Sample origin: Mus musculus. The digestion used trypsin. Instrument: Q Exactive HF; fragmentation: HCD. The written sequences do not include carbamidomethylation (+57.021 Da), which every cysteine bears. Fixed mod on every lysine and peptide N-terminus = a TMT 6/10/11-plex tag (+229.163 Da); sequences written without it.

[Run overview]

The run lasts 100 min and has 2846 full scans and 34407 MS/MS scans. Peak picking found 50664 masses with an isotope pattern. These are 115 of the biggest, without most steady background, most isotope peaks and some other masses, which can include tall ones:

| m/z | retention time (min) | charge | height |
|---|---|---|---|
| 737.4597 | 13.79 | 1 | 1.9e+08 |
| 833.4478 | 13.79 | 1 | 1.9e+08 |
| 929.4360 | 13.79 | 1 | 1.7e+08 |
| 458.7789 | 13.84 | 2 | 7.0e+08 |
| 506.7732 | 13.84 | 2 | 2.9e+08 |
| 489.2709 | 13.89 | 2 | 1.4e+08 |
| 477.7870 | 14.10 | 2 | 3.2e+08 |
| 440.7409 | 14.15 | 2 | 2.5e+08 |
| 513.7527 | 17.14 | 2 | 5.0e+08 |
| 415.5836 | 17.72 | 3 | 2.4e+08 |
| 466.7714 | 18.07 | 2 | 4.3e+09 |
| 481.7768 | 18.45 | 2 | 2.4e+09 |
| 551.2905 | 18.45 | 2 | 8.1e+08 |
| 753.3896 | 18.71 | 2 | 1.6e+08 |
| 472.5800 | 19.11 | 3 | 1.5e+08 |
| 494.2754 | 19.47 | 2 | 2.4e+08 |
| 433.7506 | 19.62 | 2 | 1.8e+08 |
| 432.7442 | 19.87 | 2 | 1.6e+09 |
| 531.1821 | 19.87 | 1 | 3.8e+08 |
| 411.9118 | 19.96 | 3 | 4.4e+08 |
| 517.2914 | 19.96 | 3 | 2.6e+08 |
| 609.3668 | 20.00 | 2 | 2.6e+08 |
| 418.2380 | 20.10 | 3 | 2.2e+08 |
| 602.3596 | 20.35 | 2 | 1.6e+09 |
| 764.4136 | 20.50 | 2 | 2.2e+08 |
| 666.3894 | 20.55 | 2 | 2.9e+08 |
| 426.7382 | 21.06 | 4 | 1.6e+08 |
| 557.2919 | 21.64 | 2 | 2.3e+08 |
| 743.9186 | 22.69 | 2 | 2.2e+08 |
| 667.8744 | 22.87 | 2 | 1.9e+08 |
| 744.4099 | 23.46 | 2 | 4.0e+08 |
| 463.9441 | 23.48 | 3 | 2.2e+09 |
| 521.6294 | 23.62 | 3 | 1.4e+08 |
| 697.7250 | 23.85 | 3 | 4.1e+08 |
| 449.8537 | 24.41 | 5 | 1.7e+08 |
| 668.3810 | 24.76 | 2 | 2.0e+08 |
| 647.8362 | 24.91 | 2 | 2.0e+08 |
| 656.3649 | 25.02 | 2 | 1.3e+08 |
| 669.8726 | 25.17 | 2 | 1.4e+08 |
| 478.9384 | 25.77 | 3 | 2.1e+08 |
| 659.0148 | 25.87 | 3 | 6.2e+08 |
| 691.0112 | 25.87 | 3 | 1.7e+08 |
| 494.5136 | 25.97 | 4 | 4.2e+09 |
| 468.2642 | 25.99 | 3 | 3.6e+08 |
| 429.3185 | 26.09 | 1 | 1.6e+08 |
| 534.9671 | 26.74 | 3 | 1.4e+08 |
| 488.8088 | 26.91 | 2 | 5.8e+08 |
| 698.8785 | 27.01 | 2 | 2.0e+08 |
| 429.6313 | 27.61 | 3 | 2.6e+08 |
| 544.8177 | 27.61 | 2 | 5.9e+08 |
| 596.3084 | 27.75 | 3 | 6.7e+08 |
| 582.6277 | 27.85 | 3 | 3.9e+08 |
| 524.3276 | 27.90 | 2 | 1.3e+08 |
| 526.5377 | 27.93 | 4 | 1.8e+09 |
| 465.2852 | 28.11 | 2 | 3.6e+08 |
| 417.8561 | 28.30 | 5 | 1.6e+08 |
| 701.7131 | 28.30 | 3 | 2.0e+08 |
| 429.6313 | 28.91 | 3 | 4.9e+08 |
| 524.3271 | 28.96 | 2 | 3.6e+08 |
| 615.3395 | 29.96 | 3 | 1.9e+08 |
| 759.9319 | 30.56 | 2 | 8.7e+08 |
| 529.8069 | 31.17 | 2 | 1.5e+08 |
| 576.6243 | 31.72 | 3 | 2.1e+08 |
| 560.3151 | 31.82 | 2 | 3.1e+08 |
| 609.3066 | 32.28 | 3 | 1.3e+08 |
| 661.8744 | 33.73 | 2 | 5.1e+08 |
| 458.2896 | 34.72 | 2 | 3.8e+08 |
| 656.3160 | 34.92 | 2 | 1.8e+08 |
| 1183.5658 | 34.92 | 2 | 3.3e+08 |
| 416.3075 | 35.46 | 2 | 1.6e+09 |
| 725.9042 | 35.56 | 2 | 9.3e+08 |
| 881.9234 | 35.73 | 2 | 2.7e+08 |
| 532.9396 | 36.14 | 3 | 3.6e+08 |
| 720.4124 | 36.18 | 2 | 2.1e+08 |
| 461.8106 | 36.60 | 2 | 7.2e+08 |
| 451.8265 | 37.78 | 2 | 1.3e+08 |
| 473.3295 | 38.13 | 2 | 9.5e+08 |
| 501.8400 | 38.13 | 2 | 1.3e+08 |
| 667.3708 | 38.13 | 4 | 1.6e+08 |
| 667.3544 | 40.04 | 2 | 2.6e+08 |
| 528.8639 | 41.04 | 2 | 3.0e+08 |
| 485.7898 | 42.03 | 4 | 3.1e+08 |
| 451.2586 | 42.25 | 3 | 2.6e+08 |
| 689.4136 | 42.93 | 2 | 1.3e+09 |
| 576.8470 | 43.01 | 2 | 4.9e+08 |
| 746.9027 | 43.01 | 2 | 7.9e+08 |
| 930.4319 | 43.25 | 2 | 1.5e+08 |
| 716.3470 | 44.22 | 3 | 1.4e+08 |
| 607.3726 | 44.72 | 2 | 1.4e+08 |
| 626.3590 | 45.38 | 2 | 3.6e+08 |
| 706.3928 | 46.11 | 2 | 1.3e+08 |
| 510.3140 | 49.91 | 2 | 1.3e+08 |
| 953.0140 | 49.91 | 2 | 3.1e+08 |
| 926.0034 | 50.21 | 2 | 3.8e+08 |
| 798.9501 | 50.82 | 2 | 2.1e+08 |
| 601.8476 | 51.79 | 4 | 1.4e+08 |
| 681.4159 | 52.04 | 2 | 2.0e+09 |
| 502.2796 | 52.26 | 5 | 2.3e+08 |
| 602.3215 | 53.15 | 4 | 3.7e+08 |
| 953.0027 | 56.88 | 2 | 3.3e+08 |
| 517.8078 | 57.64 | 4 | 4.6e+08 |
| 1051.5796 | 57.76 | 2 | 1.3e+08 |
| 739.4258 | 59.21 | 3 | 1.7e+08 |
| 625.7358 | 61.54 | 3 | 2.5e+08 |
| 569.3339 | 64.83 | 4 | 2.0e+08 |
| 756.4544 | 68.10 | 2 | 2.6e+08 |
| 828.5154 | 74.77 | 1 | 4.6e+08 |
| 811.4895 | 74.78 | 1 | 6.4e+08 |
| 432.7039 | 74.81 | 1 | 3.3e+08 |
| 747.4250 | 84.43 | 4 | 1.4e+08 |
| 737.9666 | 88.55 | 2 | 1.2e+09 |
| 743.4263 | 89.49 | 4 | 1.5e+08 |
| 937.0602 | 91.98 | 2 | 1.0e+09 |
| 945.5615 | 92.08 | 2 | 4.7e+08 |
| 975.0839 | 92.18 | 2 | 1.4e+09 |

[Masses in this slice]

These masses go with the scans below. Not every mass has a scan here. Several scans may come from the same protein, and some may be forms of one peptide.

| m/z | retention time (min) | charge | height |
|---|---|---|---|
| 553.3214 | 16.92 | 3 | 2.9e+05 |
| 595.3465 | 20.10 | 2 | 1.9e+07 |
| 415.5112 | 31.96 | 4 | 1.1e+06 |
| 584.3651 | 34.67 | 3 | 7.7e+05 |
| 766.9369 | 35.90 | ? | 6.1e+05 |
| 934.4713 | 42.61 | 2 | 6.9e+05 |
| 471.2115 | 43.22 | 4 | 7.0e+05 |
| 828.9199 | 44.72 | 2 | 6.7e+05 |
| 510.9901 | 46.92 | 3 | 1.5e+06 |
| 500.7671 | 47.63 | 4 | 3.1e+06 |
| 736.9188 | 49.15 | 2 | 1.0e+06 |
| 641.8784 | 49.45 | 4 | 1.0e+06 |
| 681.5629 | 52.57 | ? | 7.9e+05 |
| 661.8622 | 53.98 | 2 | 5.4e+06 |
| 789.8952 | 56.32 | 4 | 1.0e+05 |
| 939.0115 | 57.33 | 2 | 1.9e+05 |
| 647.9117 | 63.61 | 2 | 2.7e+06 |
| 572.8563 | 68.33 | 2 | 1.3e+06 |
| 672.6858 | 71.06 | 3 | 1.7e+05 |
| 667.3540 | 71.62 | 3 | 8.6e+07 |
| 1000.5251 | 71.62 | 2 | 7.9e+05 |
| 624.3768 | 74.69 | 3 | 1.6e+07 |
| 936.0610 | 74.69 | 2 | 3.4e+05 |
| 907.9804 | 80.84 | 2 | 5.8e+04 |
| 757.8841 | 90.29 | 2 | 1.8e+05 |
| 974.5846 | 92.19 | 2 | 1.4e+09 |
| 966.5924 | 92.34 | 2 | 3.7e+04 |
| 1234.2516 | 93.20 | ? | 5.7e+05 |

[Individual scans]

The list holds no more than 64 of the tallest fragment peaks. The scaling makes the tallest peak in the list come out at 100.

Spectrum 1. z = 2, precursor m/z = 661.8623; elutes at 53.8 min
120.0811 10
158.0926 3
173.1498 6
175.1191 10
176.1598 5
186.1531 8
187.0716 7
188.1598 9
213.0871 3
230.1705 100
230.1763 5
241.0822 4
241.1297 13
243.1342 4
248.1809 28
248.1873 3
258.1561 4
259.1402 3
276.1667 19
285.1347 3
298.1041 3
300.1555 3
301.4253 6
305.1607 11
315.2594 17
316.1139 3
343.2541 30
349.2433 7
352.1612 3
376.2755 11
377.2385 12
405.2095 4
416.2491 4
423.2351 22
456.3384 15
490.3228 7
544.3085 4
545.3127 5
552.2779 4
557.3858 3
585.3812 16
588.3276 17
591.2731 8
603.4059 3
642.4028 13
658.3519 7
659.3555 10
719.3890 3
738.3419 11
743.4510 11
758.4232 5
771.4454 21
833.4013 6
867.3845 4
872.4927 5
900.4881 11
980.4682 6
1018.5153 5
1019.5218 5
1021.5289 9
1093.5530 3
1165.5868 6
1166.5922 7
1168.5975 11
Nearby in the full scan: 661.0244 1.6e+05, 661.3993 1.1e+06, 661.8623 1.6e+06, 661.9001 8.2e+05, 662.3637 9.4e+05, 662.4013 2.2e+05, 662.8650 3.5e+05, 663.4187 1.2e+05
Sequence: LLEGEETRF
How sure: 99%
From: Neurofilament medium polypeptide (Nefm, P08553) (or a close relative)
Peak annotations: 120.0811 is immonium F, 230.1705 is tag ion, 298.1041 is internal-EGE-H2O, 300.1555 is internal-LEG, 305.1607 is y(2)-NH3, 315.2594 is a(1), 316.1139 is internal-EGE, 343.2541 is b(1), 423.2351 is y(3), 456.3384 is b(2), 552.2779 is y(4), 557.3858 is a(3), 585.3812 is b(3), 642.4028 is b(4), 738.3419 is y(6), 743.4510 is a(5), 771.4454 is b(5), 867.3845 is y(7), 872.4927 is a(6), 900.4881 is b(6), 980.4682 is y(8)

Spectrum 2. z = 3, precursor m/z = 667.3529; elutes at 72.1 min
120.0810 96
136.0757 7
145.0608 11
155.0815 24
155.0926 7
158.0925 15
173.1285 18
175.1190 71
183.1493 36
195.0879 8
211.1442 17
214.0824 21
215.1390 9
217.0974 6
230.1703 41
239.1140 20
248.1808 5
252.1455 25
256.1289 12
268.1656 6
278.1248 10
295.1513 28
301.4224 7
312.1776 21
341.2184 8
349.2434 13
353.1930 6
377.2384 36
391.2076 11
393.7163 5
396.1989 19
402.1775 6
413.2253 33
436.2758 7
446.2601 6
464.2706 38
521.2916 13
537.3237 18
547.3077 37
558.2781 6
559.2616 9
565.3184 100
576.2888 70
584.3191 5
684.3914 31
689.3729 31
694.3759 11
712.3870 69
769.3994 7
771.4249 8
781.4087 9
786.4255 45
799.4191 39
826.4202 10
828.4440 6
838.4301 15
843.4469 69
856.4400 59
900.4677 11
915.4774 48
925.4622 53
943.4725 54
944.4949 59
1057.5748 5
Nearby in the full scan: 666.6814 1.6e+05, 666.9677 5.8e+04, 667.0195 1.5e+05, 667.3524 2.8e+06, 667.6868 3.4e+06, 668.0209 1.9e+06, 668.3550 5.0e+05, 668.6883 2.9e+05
Sequence: FSTFSGSITGPLYTHR
How sure: 99%
From: Neurofilament medium polypeptide (Nefm, P08553)
Peak annotations: 120.0810 is immonium F, 136.0757 is immonium Y, 145.0608 is internal-SG, 155.0815 is internal-GP, 158.0925 is y(1)-NH3, 175.1190 is y(1), 183.1493 is internal-PL-CO, 211.1442 is internal-PL, 215.1390 is internal-IT, 230.1703 is tag ion, 239.1140 is internal-TH, 256.1289 is internal-TGP, 268.1656 is internal-GPL, 295.1513 is y(2)-NH3, 312.1776 is y(2), 349.2434 is a(1), 377.2384 is b(1), 393.7163 is y(6)^2, 396.1989 is y(3)-NH3, 402.1775 is internal-YTH, 413.2253 is y(3), 436.2758 is a(2), 446.2601 is b(2)-H2O, 464.2706 is b(2), 537.3237 is a(3), 547.3077 is b(3)-H2O, 558.2781 is y(4)-H2O, 559.2616 is y(4)-NH3, 565.3184 is b(3), 576.2888 is y(4), 684.3914 is a(4), 689.3729 is y(5), 694.3759 is b(4)-H2O, 712.3870 is b(4), 769.3994 is y(6)-NH3, 771.4249 is a(5), 781.4087 is b(5)-H2O, 786.4255 is y(6), 799.4191 is b(5), 826.4202 is y(7)-NH3, 828.4440 is a(6), 838.4301 is b(6)-H2O, 843.4469 is y(7), 856.4400 is b(6), 915.4774 is a(7), 925.4622 is b(7)-H2O, 943.4725 is b(7), 944.4949 is y(8), 1057.5748 is y(9)

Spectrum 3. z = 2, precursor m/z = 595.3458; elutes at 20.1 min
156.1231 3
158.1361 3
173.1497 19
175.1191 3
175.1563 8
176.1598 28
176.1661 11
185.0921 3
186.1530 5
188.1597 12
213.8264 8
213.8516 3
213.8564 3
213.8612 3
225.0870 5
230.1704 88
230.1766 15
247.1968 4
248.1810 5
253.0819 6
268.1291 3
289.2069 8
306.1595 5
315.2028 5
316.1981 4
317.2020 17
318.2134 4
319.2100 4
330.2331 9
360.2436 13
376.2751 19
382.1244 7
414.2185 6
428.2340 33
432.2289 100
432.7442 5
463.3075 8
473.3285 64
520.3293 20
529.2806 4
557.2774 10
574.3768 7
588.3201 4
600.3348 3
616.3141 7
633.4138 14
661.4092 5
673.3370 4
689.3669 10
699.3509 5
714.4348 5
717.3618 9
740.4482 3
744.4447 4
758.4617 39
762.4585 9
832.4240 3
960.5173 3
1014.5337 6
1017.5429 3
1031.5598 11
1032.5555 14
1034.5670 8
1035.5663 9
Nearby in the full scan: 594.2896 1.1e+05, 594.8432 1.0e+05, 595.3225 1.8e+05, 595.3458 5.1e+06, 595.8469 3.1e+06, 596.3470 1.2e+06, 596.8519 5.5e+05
Sequence: SDPSTPK
How sure: 99%
From: Ribosomal L1 domain-containing protein 1 (Rsl1d1, Q8BVY0)
Peak annotations: 185.0921 is internal-PS, 230.1704 is tag ion, 289.2069 is a(1), 317.2020 is b(1), 376.2751 is y(1), 414.2185 is b(2)-H2O, 432.2289 is b(2), 473.3285 is y(2), 529.2806 is b(3), 574.3768 is y(3), 588.3201 is a(4), 616.3141 is b(4), 661.4092 is y(4), 689.3669 is a(5), 699.3509 is b(5)-H2O, 717.3618 is b(5), 740.4482 is y(5)-H2O, 758.4617 is y(5)

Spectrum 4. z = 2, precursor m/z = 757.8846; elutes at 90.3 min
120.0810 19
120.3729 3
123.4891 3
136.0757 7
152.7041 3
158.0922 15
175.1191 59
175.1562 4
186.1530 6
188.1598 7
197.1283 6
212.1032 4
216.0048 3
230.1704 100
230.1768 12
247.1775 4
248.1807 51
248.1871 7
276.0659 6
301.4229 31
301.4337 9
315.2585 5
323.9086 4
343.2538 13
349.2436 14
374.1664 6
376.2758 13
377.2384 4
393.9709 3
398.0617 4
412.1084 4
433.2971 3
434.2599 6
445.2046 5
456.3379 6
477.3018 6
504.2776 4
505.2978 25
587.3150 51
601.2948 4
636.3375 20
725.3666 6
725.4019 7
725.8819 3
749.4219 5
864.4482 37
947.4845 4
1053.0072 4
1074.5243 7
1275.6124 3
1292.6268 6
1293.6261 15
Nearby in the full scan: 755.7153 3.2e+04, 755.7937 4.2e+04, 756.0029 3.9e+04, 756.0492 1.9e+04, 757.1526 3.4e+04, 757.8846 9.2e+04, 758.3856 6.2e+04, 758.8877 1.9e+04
Sequence: FGAMLDM[Oxidation]LTDR
How sure: 99%
From: CDP-diacylglycerol--inositol 3-phosphatidyltransferase (Cdipt, Q8VDP6)
Peak annotations: 120.0810 is immonium F, 158.0922 is y(1)-NH3, 175.1191 is y(1), 230.1704 is tag ion, 349.2436 is a(1), 374.1664 is y(3)-NH3, 377.2384 is b(1), 434.2599 is b(2), 477.3018 is a(3), 504.2776 is y(4), 505.2978 is b(3), 587.3150 is y(5)-CH4SO, 636.3375 is b(4), 725.8819 is precursor-CH4SO^2, 749.4219 is b(5), 864.4482 is b(6), 947.4845 is b(7)-CH4SO, 1074.5243 is y(10)-CH4SO

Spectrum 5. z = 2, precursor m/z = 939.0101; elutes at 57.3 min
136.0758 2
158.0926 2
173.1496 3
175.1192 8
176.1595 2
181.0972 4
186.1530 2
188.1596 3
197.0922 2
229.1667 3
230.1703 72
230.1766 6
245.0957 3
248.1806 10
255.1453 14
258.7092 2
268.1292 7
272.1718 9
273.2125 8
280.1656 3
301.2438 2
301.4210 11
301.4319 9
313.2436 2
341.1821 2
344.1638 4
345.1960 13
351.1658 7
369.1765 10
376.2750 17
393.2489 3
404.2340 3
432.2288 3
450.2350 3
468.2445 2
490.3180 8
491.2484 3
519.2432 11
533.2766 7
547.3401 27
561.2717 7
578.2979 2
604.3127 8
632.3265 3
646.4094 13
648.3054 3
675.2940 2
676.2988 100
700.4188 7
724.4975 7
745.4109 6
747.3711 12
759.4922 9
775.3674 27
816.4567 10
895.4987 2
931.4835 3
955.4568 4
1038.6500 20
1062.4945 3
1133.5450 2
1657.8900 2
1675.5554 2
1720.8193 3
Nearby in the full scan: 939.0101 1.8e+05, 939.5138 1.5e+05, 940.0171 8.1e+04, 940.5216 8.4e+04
Sequence: DSEDVPM[Oxidation]VLVGNK
How sure: 99%
From: GTPase KRas (Kras, P32883)
Peak annotations: 230.1703 is tag ion, 245.0957 is internal-PM[Oxidation], 344.1638 is internal-VPM[Oxidation], 345.1960 is b(1), 376.2750 is y(1), 404.2340 is a(2), 432.2288 is b(2), 490.3180 is y(2), 533.2766 is a(3), 547.3401 is y(3), 561.2717 is b(3), 646.4094 is y(4), 648.3054 is a(4), 676.2988 is b(4), 747.3711 is a(5), 759.4922 is y(5), 775.3674 is b(5), 955.4568 is b(7)-CH4SO, 1038.6500 is y(8)-CH4SO

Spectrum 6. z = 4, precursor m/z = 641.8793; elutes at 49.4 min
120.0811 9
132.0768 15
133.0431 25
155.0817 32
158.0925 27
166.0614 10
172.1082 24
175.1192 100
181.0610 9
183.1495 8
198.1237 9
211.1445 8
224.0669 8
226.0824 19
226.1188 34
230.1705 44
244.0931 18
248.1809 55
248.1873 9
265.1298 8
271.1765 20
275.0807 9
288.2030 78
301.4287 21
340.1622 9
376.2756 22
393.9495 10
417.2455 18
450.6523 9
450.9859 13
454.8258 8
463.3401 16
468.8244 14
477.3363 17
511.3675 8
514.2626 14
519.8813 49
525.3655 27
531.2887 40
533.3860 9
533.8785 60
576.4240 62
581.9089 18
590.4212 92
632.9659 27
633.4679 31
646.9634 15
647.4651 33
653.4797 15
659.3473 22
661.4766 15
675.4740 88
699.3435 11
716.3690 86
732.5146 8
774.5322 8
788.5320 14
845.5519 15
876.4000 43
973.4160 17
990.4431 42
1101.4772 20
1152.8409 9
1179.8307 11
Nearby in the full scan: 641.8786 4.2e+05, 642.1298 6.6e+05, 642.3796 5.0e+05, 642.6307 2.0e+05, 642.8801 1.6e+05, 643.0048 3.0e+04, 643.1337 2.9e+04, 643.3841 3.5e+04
Sequence: KRPIILIGPQNCGQNELR
How sure: 99%
From: Protein PALS1 (Pals1, Q9JLB2)
Peak annotations: 133.0431 is immonium C(cam), 155.0817 is internal-GP, 158.0925 is y(1)-NH3, 175.1192 is y(1), 183.1495 is internal-PI-CO, 198.1237 is internal-PQ-CO, 211.1445 is internal-PI, 226.0824 is internal-NE-H2O, 226.1188 is internal-PQ, 230.1705 is tag ion, 244.0931 is internal-NE, 271.1765 is y(2)-NH3, 275.0807 is internal-NC, 288.2030 is y(2), 340.1622 is internal-PQN, 393.9495 is b(6)^3, 417.2455 is y(3), 450.6523 is b(8)^3, 450.9859 is b(8)^3+i, 468.8244 is b(4)-NH3^2, 477.3363 is b(4)^2, 514.2626 is y(4)-NH3, 525.3655 is b(5)-NH3^2, 531.2887 is y(4), 533.8785 is b(5)^2, 581.9089 is b(6)-NH3^2, 590.4212 is b(6)^2, 646.9634 is b(7)^2, 659.3473 is y(5), 675.4740 is b(8)^2, 699.3435 is y(6)-NH3, 716.3690 is y(6), 876.4000 is y(7), 973.4160 is y(8)-NH3, 990.4431 is y(8), 1101.4772 is y(9)-NH3, 1179.8307 is b(6)

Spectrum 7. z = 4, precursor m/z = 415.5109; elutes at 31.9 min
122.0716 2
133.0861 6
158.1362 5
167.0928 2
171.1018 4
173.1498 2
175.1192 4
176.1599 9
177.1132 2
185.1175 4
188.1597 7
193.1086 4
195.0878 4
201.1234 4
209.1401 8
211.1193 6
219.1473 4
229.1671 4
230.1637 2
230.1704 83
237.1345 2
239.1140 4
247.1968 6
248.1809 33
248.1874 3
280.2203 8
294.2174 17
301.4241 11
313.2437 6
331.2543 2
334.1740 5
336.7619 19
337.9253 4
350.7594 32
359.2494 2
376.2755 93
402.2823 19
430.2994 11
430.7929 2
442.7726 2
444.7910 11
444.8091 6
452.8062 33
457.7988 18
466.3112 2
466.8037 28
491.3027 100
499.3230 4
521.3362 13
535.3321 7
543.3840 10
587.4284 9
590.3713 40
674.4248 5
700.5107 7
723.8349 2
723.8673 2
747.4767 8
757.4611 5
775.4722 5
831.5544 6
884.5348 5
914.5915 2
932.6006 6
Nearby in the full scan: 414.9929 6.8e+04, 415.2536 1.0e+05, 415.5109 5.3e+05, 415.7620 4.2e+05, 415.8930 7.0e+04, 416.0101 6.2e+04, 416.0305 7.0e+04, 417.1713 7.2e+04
Sequence: KLMTHVDK
How sure: 99%
From: AP-3 complex subunit delta-1 (Ap3d1, O54774)
Peak annotations: 209.1401 is internal-HV-CO, 211.1193 is internal-TH-CO, 230.1704 is tag ion, 237.1345 is internal-HV, 239.1140 is internal-TH, 294.2174 is b(1)^2, 350.7594 is b(2)^2, 359.2494 is y(1)-NH3, 376.2755 is y(1), 457.7988 is b(4)-H2O^2, 466.8037 is b(4)^2, 491.3027 is y(2), 535.3321 is b(5)^2, 587.4284 is b(1), 590.3713 is y(3), 700.5107 is b(2), 831.5544 is b(3), 914.5915 is b(4)-H2O, 932.6006 is b(4)

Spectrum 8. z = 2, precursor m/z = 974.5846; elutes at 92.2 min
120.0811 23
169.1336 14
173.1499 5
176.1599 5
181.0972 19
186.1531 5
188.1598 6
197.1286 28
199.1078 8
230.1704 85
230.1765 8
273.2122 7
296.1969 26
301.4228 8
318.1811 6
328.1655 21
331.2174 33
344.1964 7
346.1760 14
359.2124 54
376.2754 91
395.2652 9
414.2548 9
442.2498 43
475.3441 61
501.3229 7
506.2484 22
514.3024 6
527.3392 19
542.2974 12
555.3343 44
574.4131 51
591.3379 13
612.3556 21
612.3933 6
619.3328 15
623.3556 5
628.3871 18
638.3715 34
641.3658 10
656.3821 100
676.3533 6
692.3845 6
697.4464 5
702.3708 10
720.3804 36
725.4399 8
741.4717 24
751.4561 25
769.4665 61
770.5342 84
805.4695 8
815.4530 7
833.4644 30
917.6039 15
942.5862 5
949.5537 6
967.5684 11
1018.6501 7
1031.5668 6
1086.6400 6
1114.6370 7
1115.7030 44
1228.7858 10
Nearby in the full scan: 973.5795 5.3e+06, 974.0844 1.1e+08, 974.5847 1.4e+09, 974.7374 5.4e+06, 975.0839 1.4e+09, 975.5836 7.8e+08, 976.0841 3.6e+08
Sequence: EM[Oxidation]LTLPTFPVVVK
How sure: 99%
From: Synapsin-2 (Syn2, Q64332)
Peak annotations: 120.0811 is immonium F, 169.1336 is internal-PV-CO, 181.0972 is internal-PT-H2O, 197.1286 is internal-PV, 199.1078 is internal-PT, 230.1704 is tag ion, 296.1969 is internal-PVV, 328.1655 is internal-PTF-H2O, 331.2174 is a(1), 344.1964 is internal-FPV, 346.1760 is internal-PTF, 359.2124 is b(1), 376.2754 is y(1), 395.2652 is internal-PVVV, 442.2498 is b(2)-CH4SO, 475.3441 is y(2), 506.2484 is b(2), 542.2974 is internal-PTFPV, 555.3343 is b(3)-CH4SO, 574.4131 is y(3), 591.3379 is a(3), 619.3328 is b(3), 641.3658 is internal-PTFPVV, 656.3821 is b(4)-CH4SO, 692.3845 is a(4), 702.3708 is b(4)-H2O, 720.3804 is b(4), 769.4665 is b(5)-CH4SO, 770.5342 is y(5), 805.4695 is a(5), 815.4530 is b(5)-H2O, 833.4644 is b(5), 917.6039 is y(6), 942.5862 is precursor-CH4SO^2, 967.5684 is b(7)-CH4SO, 1018.6501 is y(7), 1031.5668 is b(7), 1114.6370 is b(8)-CH4SO, 1115.7030 is y(8), 1228.7858 is y(9)

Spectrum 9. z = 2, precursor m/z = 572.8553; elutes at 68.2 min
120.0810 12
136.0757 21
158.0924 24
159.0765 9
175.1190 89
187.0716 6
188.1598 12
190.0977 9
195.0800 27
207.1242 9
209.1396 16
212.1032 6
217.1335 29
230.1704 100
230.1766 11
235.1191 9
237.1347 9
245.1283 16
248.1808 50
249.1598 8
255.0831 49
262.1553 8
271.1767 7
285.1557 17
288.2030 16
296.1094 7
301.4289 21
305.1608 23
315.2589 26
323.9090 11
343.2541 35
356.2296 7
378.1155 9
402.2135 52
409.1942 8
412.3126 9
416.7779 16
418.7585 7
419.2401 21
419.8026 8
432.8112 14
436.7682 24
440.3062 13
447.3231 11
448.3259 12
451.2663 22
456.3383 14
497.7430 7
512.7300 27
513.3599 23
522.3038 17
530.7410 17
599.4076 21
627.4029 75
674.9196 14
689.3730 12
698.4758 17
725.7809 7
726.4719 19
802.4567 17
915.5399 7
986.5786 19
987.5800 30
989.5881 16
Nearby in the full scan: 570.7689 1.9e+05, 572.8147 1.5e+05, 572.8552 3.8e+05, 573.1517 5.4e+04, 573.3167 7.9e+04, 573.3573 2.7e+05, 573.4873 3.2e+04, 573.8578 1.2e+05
Sequence: LLGNVPFR
How sure: 99%
From: Protocadherin-19 (Pcdh19, Q80TF3)
Peak annotations: 120.0810 is immonium F, 158.0924 is y(1)-NH3, 175.1190 is y(1), 230.1704 is tag ion, 285.1557 is internal-LGN, 305.1608 is y(2)-NH3, 315.2589 is a(1), 343.2541 is b(1), 402.2135 is y(3)-NH3, 419.2401 is y(3), 456.3383 is b(2), 513.3599 is b(3), 599.4076 is a(4), 627.4029 is b(4), 689.3730 is y(6), 698.4758 is a(5), 726.4719 is b(5), 802.4567 is y(7)

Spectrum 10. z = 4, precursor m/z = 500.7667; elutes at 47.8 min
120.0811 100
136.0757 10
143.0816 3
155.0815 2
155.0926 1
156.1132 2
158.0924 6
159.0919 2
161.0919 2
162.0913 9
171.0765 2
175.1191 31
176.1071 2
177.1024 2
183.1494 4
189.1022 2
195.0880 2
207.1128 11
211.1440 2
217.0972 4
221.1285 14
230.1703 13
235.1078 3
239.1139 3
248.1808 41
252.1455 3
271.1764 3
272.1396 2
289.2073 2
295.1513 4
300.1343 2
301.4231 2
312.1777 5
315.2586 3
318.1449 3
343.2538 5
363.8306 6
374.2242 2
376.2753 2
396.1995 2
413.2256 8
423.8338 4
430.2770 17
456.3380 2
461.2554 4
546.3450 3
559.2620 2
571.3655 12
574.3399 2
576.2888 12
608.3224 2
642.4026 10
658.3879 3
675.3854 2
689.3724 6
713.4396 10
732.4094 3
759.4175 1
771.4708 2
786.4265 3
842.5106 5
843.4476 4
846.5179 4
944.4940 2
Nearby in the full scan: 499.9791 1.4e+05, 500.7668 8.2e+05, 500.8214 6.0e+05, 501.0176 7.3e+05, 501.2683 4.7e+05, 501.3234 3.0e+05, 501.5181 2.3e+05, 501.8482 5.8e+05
The same neutral mass as scan 2, in a different charge state, but 24 min earlier. The peaks in common include that scan's y(1), y(2), y(3), y(4), y(5), y(6), y(7) and y(8).
Sequence: FSTFSGSITGPLYTHR
How sure: 99%
From: Neurofilament medium polypeptide (Nefm, P08553)
Peak annotations: 120.0811 is immonium F, 136.0757 is immonium Y, 155.0815 is internal-GP, 158.0924 is y(1)-NH3, 175.1191 is y(1), 183.1494 is internal-PL-CO, 207.1128 is internal-FS-CO, 211.1440 is internal-PL, 217.0972 is internal-FS-H2O, 230.1703 is tag ion, 235.1078 is internal-FS, 239.1139 is internal-TH, 295.1513 is y(2)-NH3, 312.1777 is y(2), 396.1995 is y(3)-NH3, 413.2256 is y(3), 559.2620 is y(4)-NH3, 576.2888 is y(4), 689.3724 is y(5), 786.4265 is y(6), 843.4476 is y(7), 944.4940 is y(8)

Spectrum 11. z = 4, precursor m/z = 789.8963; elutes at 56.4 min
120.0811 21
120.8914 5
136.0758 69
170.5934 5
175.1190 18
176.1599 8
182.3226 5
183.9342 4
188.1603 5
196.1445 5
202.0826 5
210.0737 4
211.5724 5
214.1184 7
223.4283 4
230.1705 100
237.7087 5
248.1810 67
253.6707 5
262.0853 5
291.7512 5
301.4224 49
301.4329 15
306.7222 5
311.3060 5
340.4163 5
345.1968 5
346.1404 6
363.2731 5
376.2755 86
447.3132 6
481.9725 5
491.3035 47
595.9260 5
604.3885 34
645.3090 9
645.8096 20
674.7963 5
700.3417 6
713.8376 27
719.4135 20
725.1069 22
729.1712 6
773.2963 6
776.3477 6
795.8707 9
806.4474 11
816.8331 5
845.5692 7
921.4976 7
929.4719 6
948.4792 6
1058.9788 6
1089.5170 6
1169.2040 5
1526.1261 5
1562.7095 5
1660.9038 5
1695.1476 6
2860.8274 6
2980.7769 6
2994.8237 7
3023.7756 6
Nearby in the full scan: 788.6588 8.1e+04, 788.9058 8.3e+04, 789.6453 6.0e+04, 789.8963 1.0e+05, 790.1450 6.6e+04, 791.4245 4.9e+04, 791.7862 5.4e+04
Sequence: TREMEQNNGHYFDTAIVNSDLDK as its M+1 isotope
How sure: 85%
From: Protein PALS1 (Pals1, Q9JLB2)
Peak annotations: 120.0811 is immonium F, 136.0758 is immonium Y, 230.1705 is tag ion, 376.2755 is y(1), 491.3035 is y(2), 604.3885 is y(3), 645.3090 is b(9)^2, 645.8096 is b(9)^2+i, 713.8376 is b(10)^2, 719.4135 is y(4), 806.4474 is y(5)

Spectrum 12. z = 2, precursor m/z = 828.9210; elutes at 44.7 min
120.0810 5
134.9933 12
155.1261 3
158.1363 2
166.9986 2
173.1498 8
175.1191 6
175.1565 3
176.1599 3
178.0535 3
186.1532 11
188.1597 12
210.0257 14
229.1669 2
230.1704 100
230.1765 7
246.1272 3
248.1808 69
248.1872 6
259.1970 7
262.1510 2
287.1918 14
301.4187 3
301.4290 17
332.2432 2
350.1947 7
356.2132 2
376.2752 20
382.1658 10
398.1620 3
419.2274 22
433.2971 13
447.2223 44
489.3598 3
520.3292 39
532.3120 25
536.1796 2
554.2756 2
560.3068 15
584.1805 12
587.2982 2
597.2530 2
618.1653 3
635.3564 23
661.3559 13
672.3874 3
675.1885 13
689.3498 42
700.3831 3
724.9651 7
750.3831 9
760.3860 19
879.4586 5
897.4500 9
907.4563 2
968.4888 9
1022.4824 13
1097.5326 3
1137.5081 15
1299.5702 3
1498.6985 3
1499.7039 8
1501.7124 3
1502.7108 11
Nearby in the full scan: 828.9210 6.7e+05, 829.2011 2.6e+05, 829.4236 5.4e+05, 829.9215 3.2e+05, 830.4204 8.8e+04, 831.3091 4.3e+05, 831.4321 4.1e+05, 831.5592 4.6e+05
Sequence: GCIEAFDDSGK
How sure: 99%
From: RAS guanyl-releasing protein 2 (Rasgrp2, Q9QUG9)
Peak annotations: 120.0810 is immonium F, 230.1704 is tag ion, 259.1970 is a(1), 287.1918 is b(1), 376.2752 is y(1), 419.2274 is a(2), 433.2971 is y(2), 447.2223 is b(2), 520.3292 is y(3), 532.3120 is a(3), 560.3068 is b(3), 635.3564 is y(4), 661.3559 is a(4), 689.3498 is b(4), 750.3831 is y(5), 760.3860 is b(5), 879.4586 is a(6), 897.4500 is y(6), 907.4563 is b(6), 968.4888 is y(7), 1022.4824 is b(7), 1097.5326 is y(8), 1137.5081 is b(8)

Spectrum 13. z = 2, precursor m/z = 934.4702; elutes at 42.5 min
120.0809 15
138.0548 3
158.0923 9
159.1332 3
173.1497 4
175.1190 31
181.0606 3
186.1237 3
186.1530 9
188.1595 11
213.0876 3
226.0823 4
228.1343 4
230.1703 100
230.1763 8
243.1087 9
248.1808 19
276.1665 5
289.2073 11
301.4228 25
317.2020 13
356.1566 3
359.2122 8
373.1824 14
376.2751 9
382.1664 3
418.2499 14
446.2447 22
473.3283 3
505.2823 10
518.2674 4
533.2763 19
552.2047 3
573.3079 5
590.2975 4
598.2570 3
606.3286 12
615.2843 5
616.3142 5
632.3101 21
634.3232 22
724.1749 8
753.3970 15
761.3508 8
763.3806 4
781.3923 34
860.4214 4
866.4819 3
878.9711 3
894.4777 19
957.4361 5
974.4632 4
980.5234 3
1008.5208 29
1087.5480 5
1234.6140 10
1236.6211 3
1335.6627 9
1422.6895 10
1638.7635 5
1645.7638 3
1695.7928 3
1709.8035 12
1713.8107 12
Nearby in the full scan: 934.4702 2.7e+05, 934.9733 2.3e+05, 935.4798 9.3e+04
Sequence: SESTFLNVENQNTR
How sure: 99%
From: Protocadherin-19 (Pcdh19, Q80TF3)
Peak annotations: 120.0809 is immonium F, 158.0923 is y(1)-NH3, 175.1190 is y(1), 228.1343 is internal-LN, 230.1703 is tag ion, 243.1087 is internal-NQ, 276.1665 is y(2), 289.2073 is a(1), 317.2020 is b(1), 373.1824 is y(3)-NH3, 418.2499 is a(2), 446.2447 is b(2), 505.2823 is a(3), 518.2674 is y(4), 533.2763 is b(3), 606.3286 is a(4), 615.2843 is y(5)-NH3, 616.3142 is b(4)-H2O, 632.3101 is y(5), 634.3232 is b(4), 753.3970 is a(5), 761.3508 is y(6), 763.3806 is b(5)-H2O, 781.3923 is b(5), 860.4214 is y(7), 866.4819 is a(6), 894.4777 is b(6), 957.4361 is y(8)-NH3, 974.4632 is y(8), 980.5234 is a(7), 1008.5208 is b(7), 1087.5480 is y(9), 1234.6140 is y(10), 1236.6211 is b(9), 1335.6627 is y(11), 1422.6895 is y(12)

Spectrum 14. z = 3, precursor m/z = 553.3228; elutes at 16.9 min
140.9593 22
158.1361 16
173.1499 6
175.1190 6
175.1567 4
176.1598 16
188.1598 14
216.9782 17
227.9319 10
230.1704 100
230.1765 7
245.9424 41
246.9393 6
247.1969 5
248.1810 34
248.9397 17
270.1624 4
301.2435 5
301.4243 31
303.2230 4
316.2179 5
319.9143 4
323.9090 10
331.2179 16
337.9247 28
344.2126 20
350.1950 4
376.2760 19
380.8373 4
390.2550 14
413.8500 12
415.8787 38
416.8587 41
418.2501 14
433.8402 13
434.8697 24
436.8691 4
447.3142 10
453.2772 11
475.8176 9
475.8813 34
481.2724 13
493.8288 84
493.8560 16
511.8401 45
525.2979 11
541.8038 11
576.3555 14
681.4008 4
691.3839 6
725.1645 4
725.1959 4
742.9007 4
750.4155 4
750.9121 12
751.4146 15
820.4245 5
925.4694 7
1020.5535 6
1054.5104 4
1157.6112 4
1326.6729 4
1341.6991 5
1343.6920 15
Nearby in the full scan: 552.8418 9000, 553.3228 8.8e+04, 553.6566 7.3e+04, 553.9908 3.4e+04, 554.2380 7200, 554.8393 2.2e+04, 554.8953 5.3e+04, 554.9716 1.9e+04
Sequence: NHKEDEAK
How sure: 90%
From: AP-3 complex subunit delta-1 (Ap3d1, O54774)
Peak annotations: 230.1704 is tag ion, 316.2179 is a(1), 344.2126 is b(1), 376.2760 is y(1), 447.3142 is y(2), 453.2772 is a(2), 481.2724 is b(2), 541.8038 is b(5)^2, 576.3555 is y(3), 691.3839 is y(4), 820.4245 is y(5)

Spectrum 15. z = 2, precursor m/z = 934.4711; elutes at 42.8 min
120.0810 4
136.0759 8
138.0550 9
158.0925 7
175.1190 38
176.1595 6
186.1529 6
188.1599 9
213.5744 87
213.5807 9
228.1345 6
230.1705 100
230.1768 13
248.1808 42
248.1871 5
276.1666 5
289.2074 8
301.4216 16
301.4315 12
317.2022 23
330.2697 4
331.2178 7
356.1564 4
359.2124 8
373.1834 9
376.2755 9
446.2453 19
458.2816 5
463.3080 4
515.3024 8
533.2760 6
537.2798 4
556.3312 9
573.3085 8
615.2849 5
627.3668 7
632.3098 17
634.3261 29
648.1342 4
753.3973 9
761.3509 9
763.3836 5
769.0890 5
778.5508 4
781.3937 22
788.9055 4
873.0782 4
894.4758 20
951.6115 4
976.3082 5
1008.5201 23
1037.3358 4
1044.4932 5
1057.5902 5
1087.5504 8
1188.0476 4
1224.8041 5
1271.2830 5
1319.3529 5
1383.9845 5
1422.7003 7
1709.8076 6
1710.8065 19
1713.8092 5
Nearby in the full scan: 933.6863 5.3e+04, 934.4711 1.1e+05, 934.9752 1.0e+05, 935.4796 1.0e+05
The same precursor as scan 13 and at about the same time. Recurring here: that scan's b(6), b(7), y(1), y(2), y(5), y(6), y(9) and y(12).
Sequence: SESTFLNVENQNTR
How sure: 99%
From: Protocadherin-19 (Pcdh19, Q80TF3)
Peak annotations: 120.0810 is immonium F, 158.0925 is y(1)-NH3, 175.1190 is y(1), 230.1705 is tag ion, 276.1666 is y(2), 289.2074 is a(1), 317.2022 is b(1), 373.1834 is y(3)-NH3, 446.2453 is b(2), 533.2760 is b(3), 615.2849 is y(5)-NH3, 632.3098 is y(5), 634.3261 is b(4), 753.3973 is a(5), 761.3509 is y(6), 763.3836 is b(5)-H2O, 781.3937 is b(5), 894.4758 is b(6), 1008.5201 is b(7), 1087.5504 is y(9), 1422.7003 is y(12)

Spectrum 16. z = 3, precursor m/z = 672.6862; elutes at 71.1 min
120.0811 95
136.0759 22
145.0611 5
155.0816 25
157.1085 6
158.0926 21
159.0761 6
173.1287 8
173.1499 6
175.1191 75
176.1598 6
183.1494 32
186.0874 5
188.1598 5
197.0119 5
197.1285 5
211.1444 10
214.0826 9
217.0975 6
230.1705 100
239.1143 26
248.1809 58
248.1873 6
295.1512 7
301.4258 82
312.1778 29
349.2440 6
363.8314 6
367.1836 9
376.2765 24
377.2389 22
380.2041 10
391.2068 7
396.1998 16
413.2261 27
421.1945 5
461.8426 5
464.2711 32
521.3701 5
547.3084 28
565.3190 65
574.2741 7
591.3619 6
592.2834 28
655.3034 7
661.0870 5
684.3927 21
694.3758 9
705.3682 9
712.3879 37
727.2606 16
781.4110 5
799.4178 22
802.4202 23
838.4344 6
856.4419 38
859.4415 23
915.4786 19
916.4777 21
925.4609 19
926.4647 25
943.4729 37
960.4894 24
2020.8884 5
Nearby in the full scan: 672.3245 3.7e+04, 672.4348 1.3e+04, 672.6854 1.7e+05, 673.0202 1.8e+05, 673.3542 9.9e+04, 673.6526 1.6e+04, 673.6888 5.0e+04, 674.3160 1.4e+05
Sequence: no confident match

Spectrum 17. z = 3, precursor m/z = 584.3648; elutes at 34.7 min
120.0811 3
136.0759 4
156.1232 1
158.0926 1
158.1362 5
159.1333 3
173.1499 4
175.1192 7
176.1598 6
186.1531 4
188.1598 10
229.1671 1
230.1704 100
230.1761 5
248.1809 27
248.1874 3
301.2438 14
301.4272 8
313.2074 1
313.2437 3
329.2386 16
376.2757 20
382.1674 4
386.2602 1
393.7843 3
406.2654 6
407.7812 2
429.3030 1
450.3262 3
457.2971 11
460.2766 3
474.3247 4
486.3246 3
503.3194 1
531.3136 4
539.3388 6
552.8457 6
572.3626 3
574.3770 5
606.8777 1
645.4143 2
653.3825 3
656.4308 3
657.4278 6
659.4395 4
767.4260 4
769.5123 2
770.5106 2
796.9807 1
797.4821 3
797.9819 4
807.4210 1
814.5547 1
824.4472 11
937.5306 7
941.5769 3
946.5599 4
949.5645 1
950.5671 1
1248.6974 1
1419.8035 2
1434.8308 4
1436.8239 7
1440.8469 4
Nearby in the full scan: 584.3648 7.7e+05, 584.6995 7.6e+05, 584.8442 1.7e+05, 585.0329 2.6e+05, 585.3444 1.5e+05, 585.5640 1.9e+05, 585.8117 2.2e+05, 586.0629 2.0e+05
Sequence: VQKIGNNYK
How sure: 99%
From: Synapsin-2 (Syn2, Q64332)
Peak annotations: 136.0759 is immonium Y, 230.1704 is tag ion, 301.2438 is a(1), 329.2386 is b(1), 376.2757 is y(1), 407.7812 is b(3)^2, 429.3030 is a(2), 457.2971 is b(2), 539.3388 is y(2), 606.8777 is b(7)^2, 653.3825 is y(3), 656.4308 is internal-QKIG, 767.4260 is y(4), 807.4210 is y(5)-NH3, 814.5547 is b(3), 824.4472 is y(5), 937.5306 is y(6)

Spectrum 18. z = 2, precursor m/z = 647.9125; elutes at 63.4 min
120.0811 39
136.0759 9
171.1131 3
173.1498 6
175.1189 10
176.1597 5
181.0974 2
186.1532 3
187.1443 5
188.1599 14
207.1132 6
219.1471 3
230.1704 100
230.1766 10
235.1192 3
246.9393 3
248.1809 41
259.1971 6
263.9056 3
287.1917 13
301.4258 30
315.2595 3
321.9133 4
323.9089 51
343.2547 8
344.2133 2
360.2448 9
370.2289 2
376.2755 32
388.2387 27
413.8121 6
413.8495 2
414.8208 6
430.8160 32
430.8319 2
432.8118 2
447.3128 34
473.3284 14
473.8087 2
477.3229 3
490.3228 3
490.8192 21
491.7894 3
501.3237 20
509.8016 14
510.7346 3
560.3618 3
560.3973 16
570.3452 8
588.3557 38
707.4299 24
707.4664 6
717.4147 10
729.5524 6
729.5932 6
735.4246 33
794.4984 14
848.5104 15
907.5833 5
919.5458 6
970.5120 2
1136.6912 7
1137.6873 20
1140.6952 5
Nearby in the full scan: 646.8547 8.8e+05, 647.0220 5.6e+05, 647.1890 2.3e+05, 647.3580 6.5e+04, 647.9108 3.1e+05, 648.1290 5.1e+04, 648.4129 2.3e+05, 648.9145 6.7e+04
Sequence: GTLSFIAK
How sure: 99%
From: AP-3 complex subunit delta-1 (Ap3d1, O54774)
Peak annotations: 120.0811 is immonium F, 230.1704 is tag ion, 259.1971 is a(1), 287.1917 is b(1), 360.2448 is a(2), 370.2289 is b(2)-H2O, 376.2755 is y(1), 388.2387 is b(2), 447.3128 is y(2), 473.3284 is a(3), 501.3237 is b(3), 560.3618 is a(4), 560.3973 is y(3), 570.3452 is b(4)-H2O, 588.3557 is b(4), 707.4299 is a(5), 707.4664 is y(4), 717.4147 is b(5)-H2O, 735.4246 is b(5), 794.4984 is y(5), 848.5104 is b(6), 907.5833 is y(6), 919.5458 is b(7)

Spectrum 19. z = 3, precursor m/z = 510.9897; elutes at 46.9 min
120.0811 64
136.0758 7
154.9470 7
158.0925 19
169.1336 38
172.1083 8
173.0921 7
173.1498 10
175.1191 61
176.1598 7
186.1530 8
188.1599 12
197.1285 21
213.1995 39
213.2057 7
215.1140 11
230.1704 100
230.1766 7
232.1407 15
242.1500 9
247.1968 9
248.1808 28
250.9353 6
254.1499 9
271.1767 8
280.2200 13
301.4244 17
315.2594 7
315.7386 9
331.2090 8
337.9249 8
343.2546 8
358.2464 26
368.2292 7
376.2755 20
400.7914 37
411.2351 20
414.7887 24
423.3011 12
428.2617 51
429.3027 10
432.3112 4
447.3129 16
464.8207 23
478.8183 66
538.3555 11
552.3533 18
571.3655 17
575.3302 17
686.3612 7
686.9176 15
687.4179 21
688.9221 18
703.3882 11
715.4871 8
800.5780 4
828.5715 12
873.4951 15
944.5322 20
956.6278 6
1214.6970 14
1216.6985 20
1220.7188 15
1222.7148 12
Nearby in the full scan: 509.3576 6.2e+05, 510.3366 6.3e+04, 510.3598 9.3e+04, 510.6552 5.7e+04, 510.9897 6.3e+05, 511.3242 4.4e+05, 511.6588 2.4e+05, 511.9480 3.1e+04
Sequence: KQLVSARDR
How sure: 35%
From: Dynein, axonemal, heavy chain 6 (Dnah6, E9Q0B6), if the peptide is right
Peak annotations: 158.0925 is y(1)-NH3, 175.1191 is y(1), 215.1140 is y(3)-NH3^2, 230.1704 is tag ion, 358.2464 is b(2)^2, 414.7887 is b(3)^2, 686.3612 is y(6)-NH3, 703.3882 is y(6), 715.4871 is b(2), 800.5780 is a(3), 828.5715 is b(3), 944.5322 is y(8)

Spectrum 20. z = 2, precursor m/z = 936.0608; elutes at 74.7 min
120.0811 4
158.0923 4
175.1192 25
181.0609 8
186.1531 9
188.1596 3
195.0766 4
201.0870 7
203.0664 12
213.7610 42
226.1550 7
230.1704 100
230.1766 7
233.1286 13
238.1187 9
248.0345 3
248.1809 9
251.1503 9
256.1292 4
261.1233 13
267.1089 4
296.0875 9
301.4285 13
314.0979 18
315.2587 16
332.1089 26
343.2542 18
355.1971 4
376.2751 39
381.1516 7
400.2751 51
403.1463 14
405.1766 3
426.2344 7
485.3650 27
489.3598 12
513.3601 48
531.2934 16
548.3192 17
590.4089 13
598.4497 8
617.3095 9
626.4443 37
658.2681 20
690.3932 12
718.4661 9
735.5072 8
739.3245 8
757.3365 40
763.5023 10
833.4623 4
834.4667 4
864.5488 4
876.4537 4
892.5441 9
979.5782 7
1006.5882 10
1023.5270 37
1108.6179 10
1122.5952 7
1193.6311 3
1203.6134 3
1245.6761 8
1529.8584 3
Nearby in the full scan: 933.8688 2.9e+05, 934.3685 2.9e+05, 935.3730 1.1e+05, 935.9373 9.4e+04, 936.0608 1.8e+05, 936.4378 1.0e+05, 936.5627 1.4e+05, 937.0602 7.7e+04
Sequence: IGILHENFQTLK
How sure: 99%
From: Cytoplasmic dynein 1 light intermediate chain 1 (Dync1li1, Q8R1Q8)
Peak annotations: 120.0811 is immonium F, 230.1704 is tag ion, 315.2587 is a(1), 343.2542 is b(1), 376.2751 is y(1), 381.1516 is internal-HEN, 400.2751 is b(2), 485.3650 is a(3), 489.3598 is y(2), 513.3601 is b(3), 590.4089 is y(3), 598.4497 is a(4), 626.4443 is b(4), 718.4661 is y(4), 735.5072 is a(5), 763.5023 is b(5), 864.5488 is a(6), 892.5441 is b(6), 979.5782 is y(6), 1006.5882 is b(7), 1108.6179 is y(7), 1245.6761 is y(8)

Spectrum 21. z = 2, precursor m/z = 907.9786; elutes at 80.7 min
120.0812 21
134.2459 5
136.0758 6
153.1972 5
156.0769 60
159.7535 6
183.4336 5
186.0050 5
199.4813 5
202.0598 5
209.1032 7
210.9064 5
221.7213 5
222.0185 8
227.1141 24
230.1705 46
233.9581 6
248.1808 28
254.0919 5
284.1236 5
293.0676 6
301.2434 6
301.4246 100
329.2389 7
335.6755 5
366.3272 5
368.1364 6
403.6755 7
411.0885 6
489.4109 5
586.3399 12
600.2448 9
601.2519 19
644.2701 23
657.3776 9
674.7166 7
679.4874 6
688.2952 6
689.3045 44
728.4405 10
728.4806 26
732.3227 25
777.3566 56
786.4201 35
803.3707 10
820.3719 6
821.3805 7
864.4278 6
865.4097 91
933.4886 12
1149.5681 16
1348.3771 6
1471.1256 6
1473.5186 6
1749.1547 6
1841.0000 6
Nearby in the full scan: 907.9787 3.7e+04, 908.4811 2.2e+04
Sequence: VEQAEFSELNLVAH
How sure: 99%
From: Synapsin-2 (Syn2, Q64332)
Peak annotations: 120.0812 is immonium F, 156.0769 is y(1), 209.1032 is y(2)-H2O, 227.1141 is y(2), 230.1705 is tag ion, 301.2434 is a(1), 329.2389 is b(1), 586.3399 is b(3), 657.3776 is b(4), 786.4201 is b(5), 933.4886 is b(6), 1149.5681 is b(8)

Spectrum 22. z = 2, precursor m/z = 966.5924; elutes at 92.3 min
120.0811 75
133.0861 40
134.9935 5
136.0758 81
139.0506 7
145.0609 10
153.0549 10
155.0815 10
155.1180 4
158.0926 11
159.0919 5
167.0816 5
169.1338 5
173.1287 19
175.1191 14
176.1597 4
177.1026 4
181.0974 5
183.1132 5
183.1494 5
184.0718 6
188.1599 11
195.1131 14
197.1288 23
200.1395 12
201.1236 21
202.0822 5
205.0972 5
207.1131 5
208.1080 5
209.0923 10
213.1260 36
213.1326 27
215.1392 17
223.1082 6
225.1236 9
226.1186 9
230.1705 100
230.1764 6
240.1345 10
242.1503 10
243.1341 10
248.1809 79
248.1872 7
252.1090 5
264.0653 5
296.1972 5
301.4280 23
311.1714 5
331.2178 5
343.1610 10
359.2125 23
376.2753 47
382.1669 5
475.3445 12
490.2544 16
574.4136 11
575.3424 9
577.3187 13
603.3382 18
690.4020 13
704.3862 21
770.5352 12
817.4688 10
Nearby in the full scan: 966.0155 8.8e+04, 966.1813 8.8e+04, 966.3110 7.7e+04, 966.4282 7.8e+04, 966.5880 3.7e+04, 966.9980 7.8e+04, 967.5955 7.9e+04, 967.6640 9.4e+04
Compared with scan 8, the neutral mass is about 15.98 Da lighter. Recurring here: that scan's b(1), y(1), y(2), y(3) and y(5). Moved by the same mass: scan 8's b(2) to 490.2544, b(3) to 603.3382, b(4) to 704.3862, b(5) to 817.4688.
Sequence: EMLTLPTFPVVVK
How sure: 99%
From: Synapsin-2 (Syn2, Q64332)
Peak annotations: 120.0811 is immonium F, 230.1705 is tag ion, 296.1972 is internal-PVV, 331.2178 is a(1), 359.2125 is b(1), 376.2753 is y(1), 475.3445 is y(2), 490.2544 is b(2), 574.4136 is y(3), 575.3424 is a(3), 603.3382 is b(3), 704.3862 is b(4), 770.5352 is y(5), 817.4688 is b(5)

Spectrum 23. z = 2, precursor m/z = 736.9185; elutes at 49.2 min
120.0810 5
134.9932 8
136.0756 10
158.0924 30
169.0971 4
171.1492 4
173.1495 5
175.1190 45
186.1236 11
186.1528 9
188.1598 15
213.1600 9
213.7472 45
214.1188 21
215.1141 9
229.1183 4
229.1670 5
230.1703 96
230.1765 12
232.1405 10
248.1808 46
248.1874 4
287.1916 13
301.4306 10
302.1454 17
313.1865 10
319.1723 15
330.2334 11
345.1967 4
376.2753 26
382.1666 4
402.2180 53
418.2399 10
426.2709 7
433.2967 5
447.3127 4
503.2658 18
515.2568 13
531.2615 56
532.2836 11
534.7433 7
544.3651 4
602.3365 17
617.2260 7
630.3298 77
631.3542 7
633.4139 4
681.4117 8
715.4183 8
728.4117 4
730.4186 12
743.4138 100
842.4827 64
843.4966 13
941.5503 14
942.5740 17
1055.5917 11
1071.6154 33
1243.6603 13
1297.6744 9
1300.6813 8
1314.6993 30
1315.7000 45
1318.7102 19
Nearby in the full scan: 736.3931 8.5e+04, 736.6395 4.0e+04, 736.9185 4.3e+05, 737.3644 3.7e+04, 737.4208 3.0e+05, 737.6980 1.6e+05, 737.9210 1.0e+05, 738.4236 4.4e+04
Sequence: GDEVLVVNVSGR
How sure: 99%
From: A-type voltage-gated potassium channel KCND1 (Kcnd1, Q03719)
Peak annotations: 158.0924 is y(1)-NH3, 175.1190 is y(1), 186.1236 is internal-VN-CO, 213.1600 is internal-VL, 214.1188 is internal-VN, 215.1141 is y(2)-NH3, 229.1183 is internal-EV, 230.1703 is tag ion, 232.1405 is y(2), 287.1916 is b(1), 302.1454 is y(3)-NH3, 313.1865 is internal-VVN, 319.1723 is y(3), 402.2180 is b(2), 418.2399 is y(4), 426.2709 is internal-LVVN, 503.2658 is a(3), 515.2568 is y(5)-NH3, 531.2615 is b(3), 532.2836 is y(5), 602.3365 is a(4), 630.3298 is b(4), 631.3542 is y(6), 715.4183 is a(5), 730.4186 is y(7), 743.4138 is b(5), 842.4827 is b(6), 843.4966 is y(8), 941.5503 is b(7), 942.5740 is y(9), 1055.5917 is b(8), 1071.6154 is y(10)

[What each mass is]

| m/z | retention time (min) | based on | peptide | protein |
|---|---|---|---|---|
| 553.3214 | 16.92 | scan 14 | NHKEDEAK | Ap3d1 |
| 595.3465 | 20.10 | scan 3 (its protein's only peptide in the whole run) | SDPSTPK | Rsl1d1 (rests on one peptide) |
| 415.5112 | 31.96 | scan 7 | KLMTHVDK | Ap3d1 |
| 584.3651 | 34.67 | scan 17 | VQKIGNNYK | Syn2 |
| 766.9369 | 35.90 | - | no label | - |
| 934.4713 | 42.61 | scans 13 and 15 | SESTFLNVENQNTR | Pcdh19 |
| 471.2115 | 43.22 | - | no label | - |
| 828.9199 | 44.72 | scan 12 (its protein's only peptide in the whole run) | GCIEAFDDSGK | Rasgrp2 (rests on one peptide) |
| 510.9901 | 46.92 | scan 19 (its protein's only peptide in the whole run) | KQLVSARDR (only a guess) | Dnah6, if the peptide is right (rests on one peptide) |
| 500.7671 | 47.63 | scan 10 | FSTFSGSITGPLYTHR | Nefm |
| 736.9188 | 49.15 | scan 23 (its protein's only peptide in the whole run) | GDEVLVVNVSGR | Kcnd1 (rests on one peptide) |
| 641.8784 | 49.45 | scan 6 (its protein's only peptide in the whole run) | KRPIILIGPQNCGQNELR | Pals1 (rests on one peptide) |
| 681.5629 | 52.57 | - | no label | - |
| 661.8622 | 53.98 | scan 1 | LLEGEETRF | Nefm (or a close relative) |
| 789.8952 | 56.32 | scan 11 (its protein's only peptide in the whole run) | TREMEQNNGHYFDTAIVNSDLDK as its M+1 isotope | Pals1 (rests on one peptide) |
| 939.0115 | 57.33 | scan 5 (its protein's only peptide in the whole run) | DSEDVPM[Oxidation]VLVGNK | Kras (rests on one peptide) |
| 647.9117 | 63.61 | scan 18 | GTLSFIAK | Ap3d1 |
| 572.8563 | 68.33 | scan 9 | LLGNVPFR | Pcdh19 |
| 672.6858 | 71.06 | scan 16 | no label | - |
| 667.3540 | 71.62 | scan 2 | FSTFSGSITGPLYTHR | Nefm |
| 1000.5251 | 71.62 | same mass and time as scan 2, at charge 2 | FSTFSGSITGPLYTHR | Nefm |
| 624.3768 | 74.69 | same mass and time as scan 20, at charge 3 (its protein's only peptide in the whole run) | IGILHENFQTLK | Dync1li1 (rests on one peptide) |
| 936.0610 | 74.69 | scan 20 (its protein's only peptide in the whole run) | IGILHENFQTLK | Dync1li1 (rests on one peptide) |
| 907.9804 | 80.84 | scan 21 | VEQAEFSELNLVAH | Syn2 |
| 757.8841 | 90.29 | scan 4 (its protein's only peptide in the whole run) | FGAMLDM[Oxidation]LTDR | Cdipt (rests on one peptide) |
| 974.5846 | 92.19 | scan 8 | EM[Oxidation]LTLPTFPVVVK | Syn2 |
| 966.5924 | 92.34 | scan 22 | EMLTLPTFPVVVK | Syn2 |
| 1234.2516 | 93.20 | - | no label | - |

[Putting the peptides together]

- Scans 1, 2 and 10: 2 peptides of Neurofilament medium polypeptide (Nefm, P08553). These scans cover residues 402-425 of its 848 residues. 1 of the peptides could also come from a close relative.
- Scans 6 and 11: 2 peptides of Protein PALS1 (Pals1, Q9JLB2). These scans cover residues 479-496 and 628-650 of its 675 residues.
- Scans 7, 14 and 18: 3 peptides of AP-3 complex subunit delta-1 (Ap3d1, O54774). These scans cover residues 27-34, 379-386 and 1065-1072 of its 1199 residues.
- Scans 8, 17, 21 and 22: 3 peptides of Synapsin-2 (Syn2, Q64332). These scans cover residues 144-157, 258-270 and 317-325 of its 586 residues.
- Scans 9, 13 and 15: 2 peptides of Protocadherin-19 (Pcdh19, Q80TF3). These scans cover residues 388-395 and 828-841 of its 1145 residues.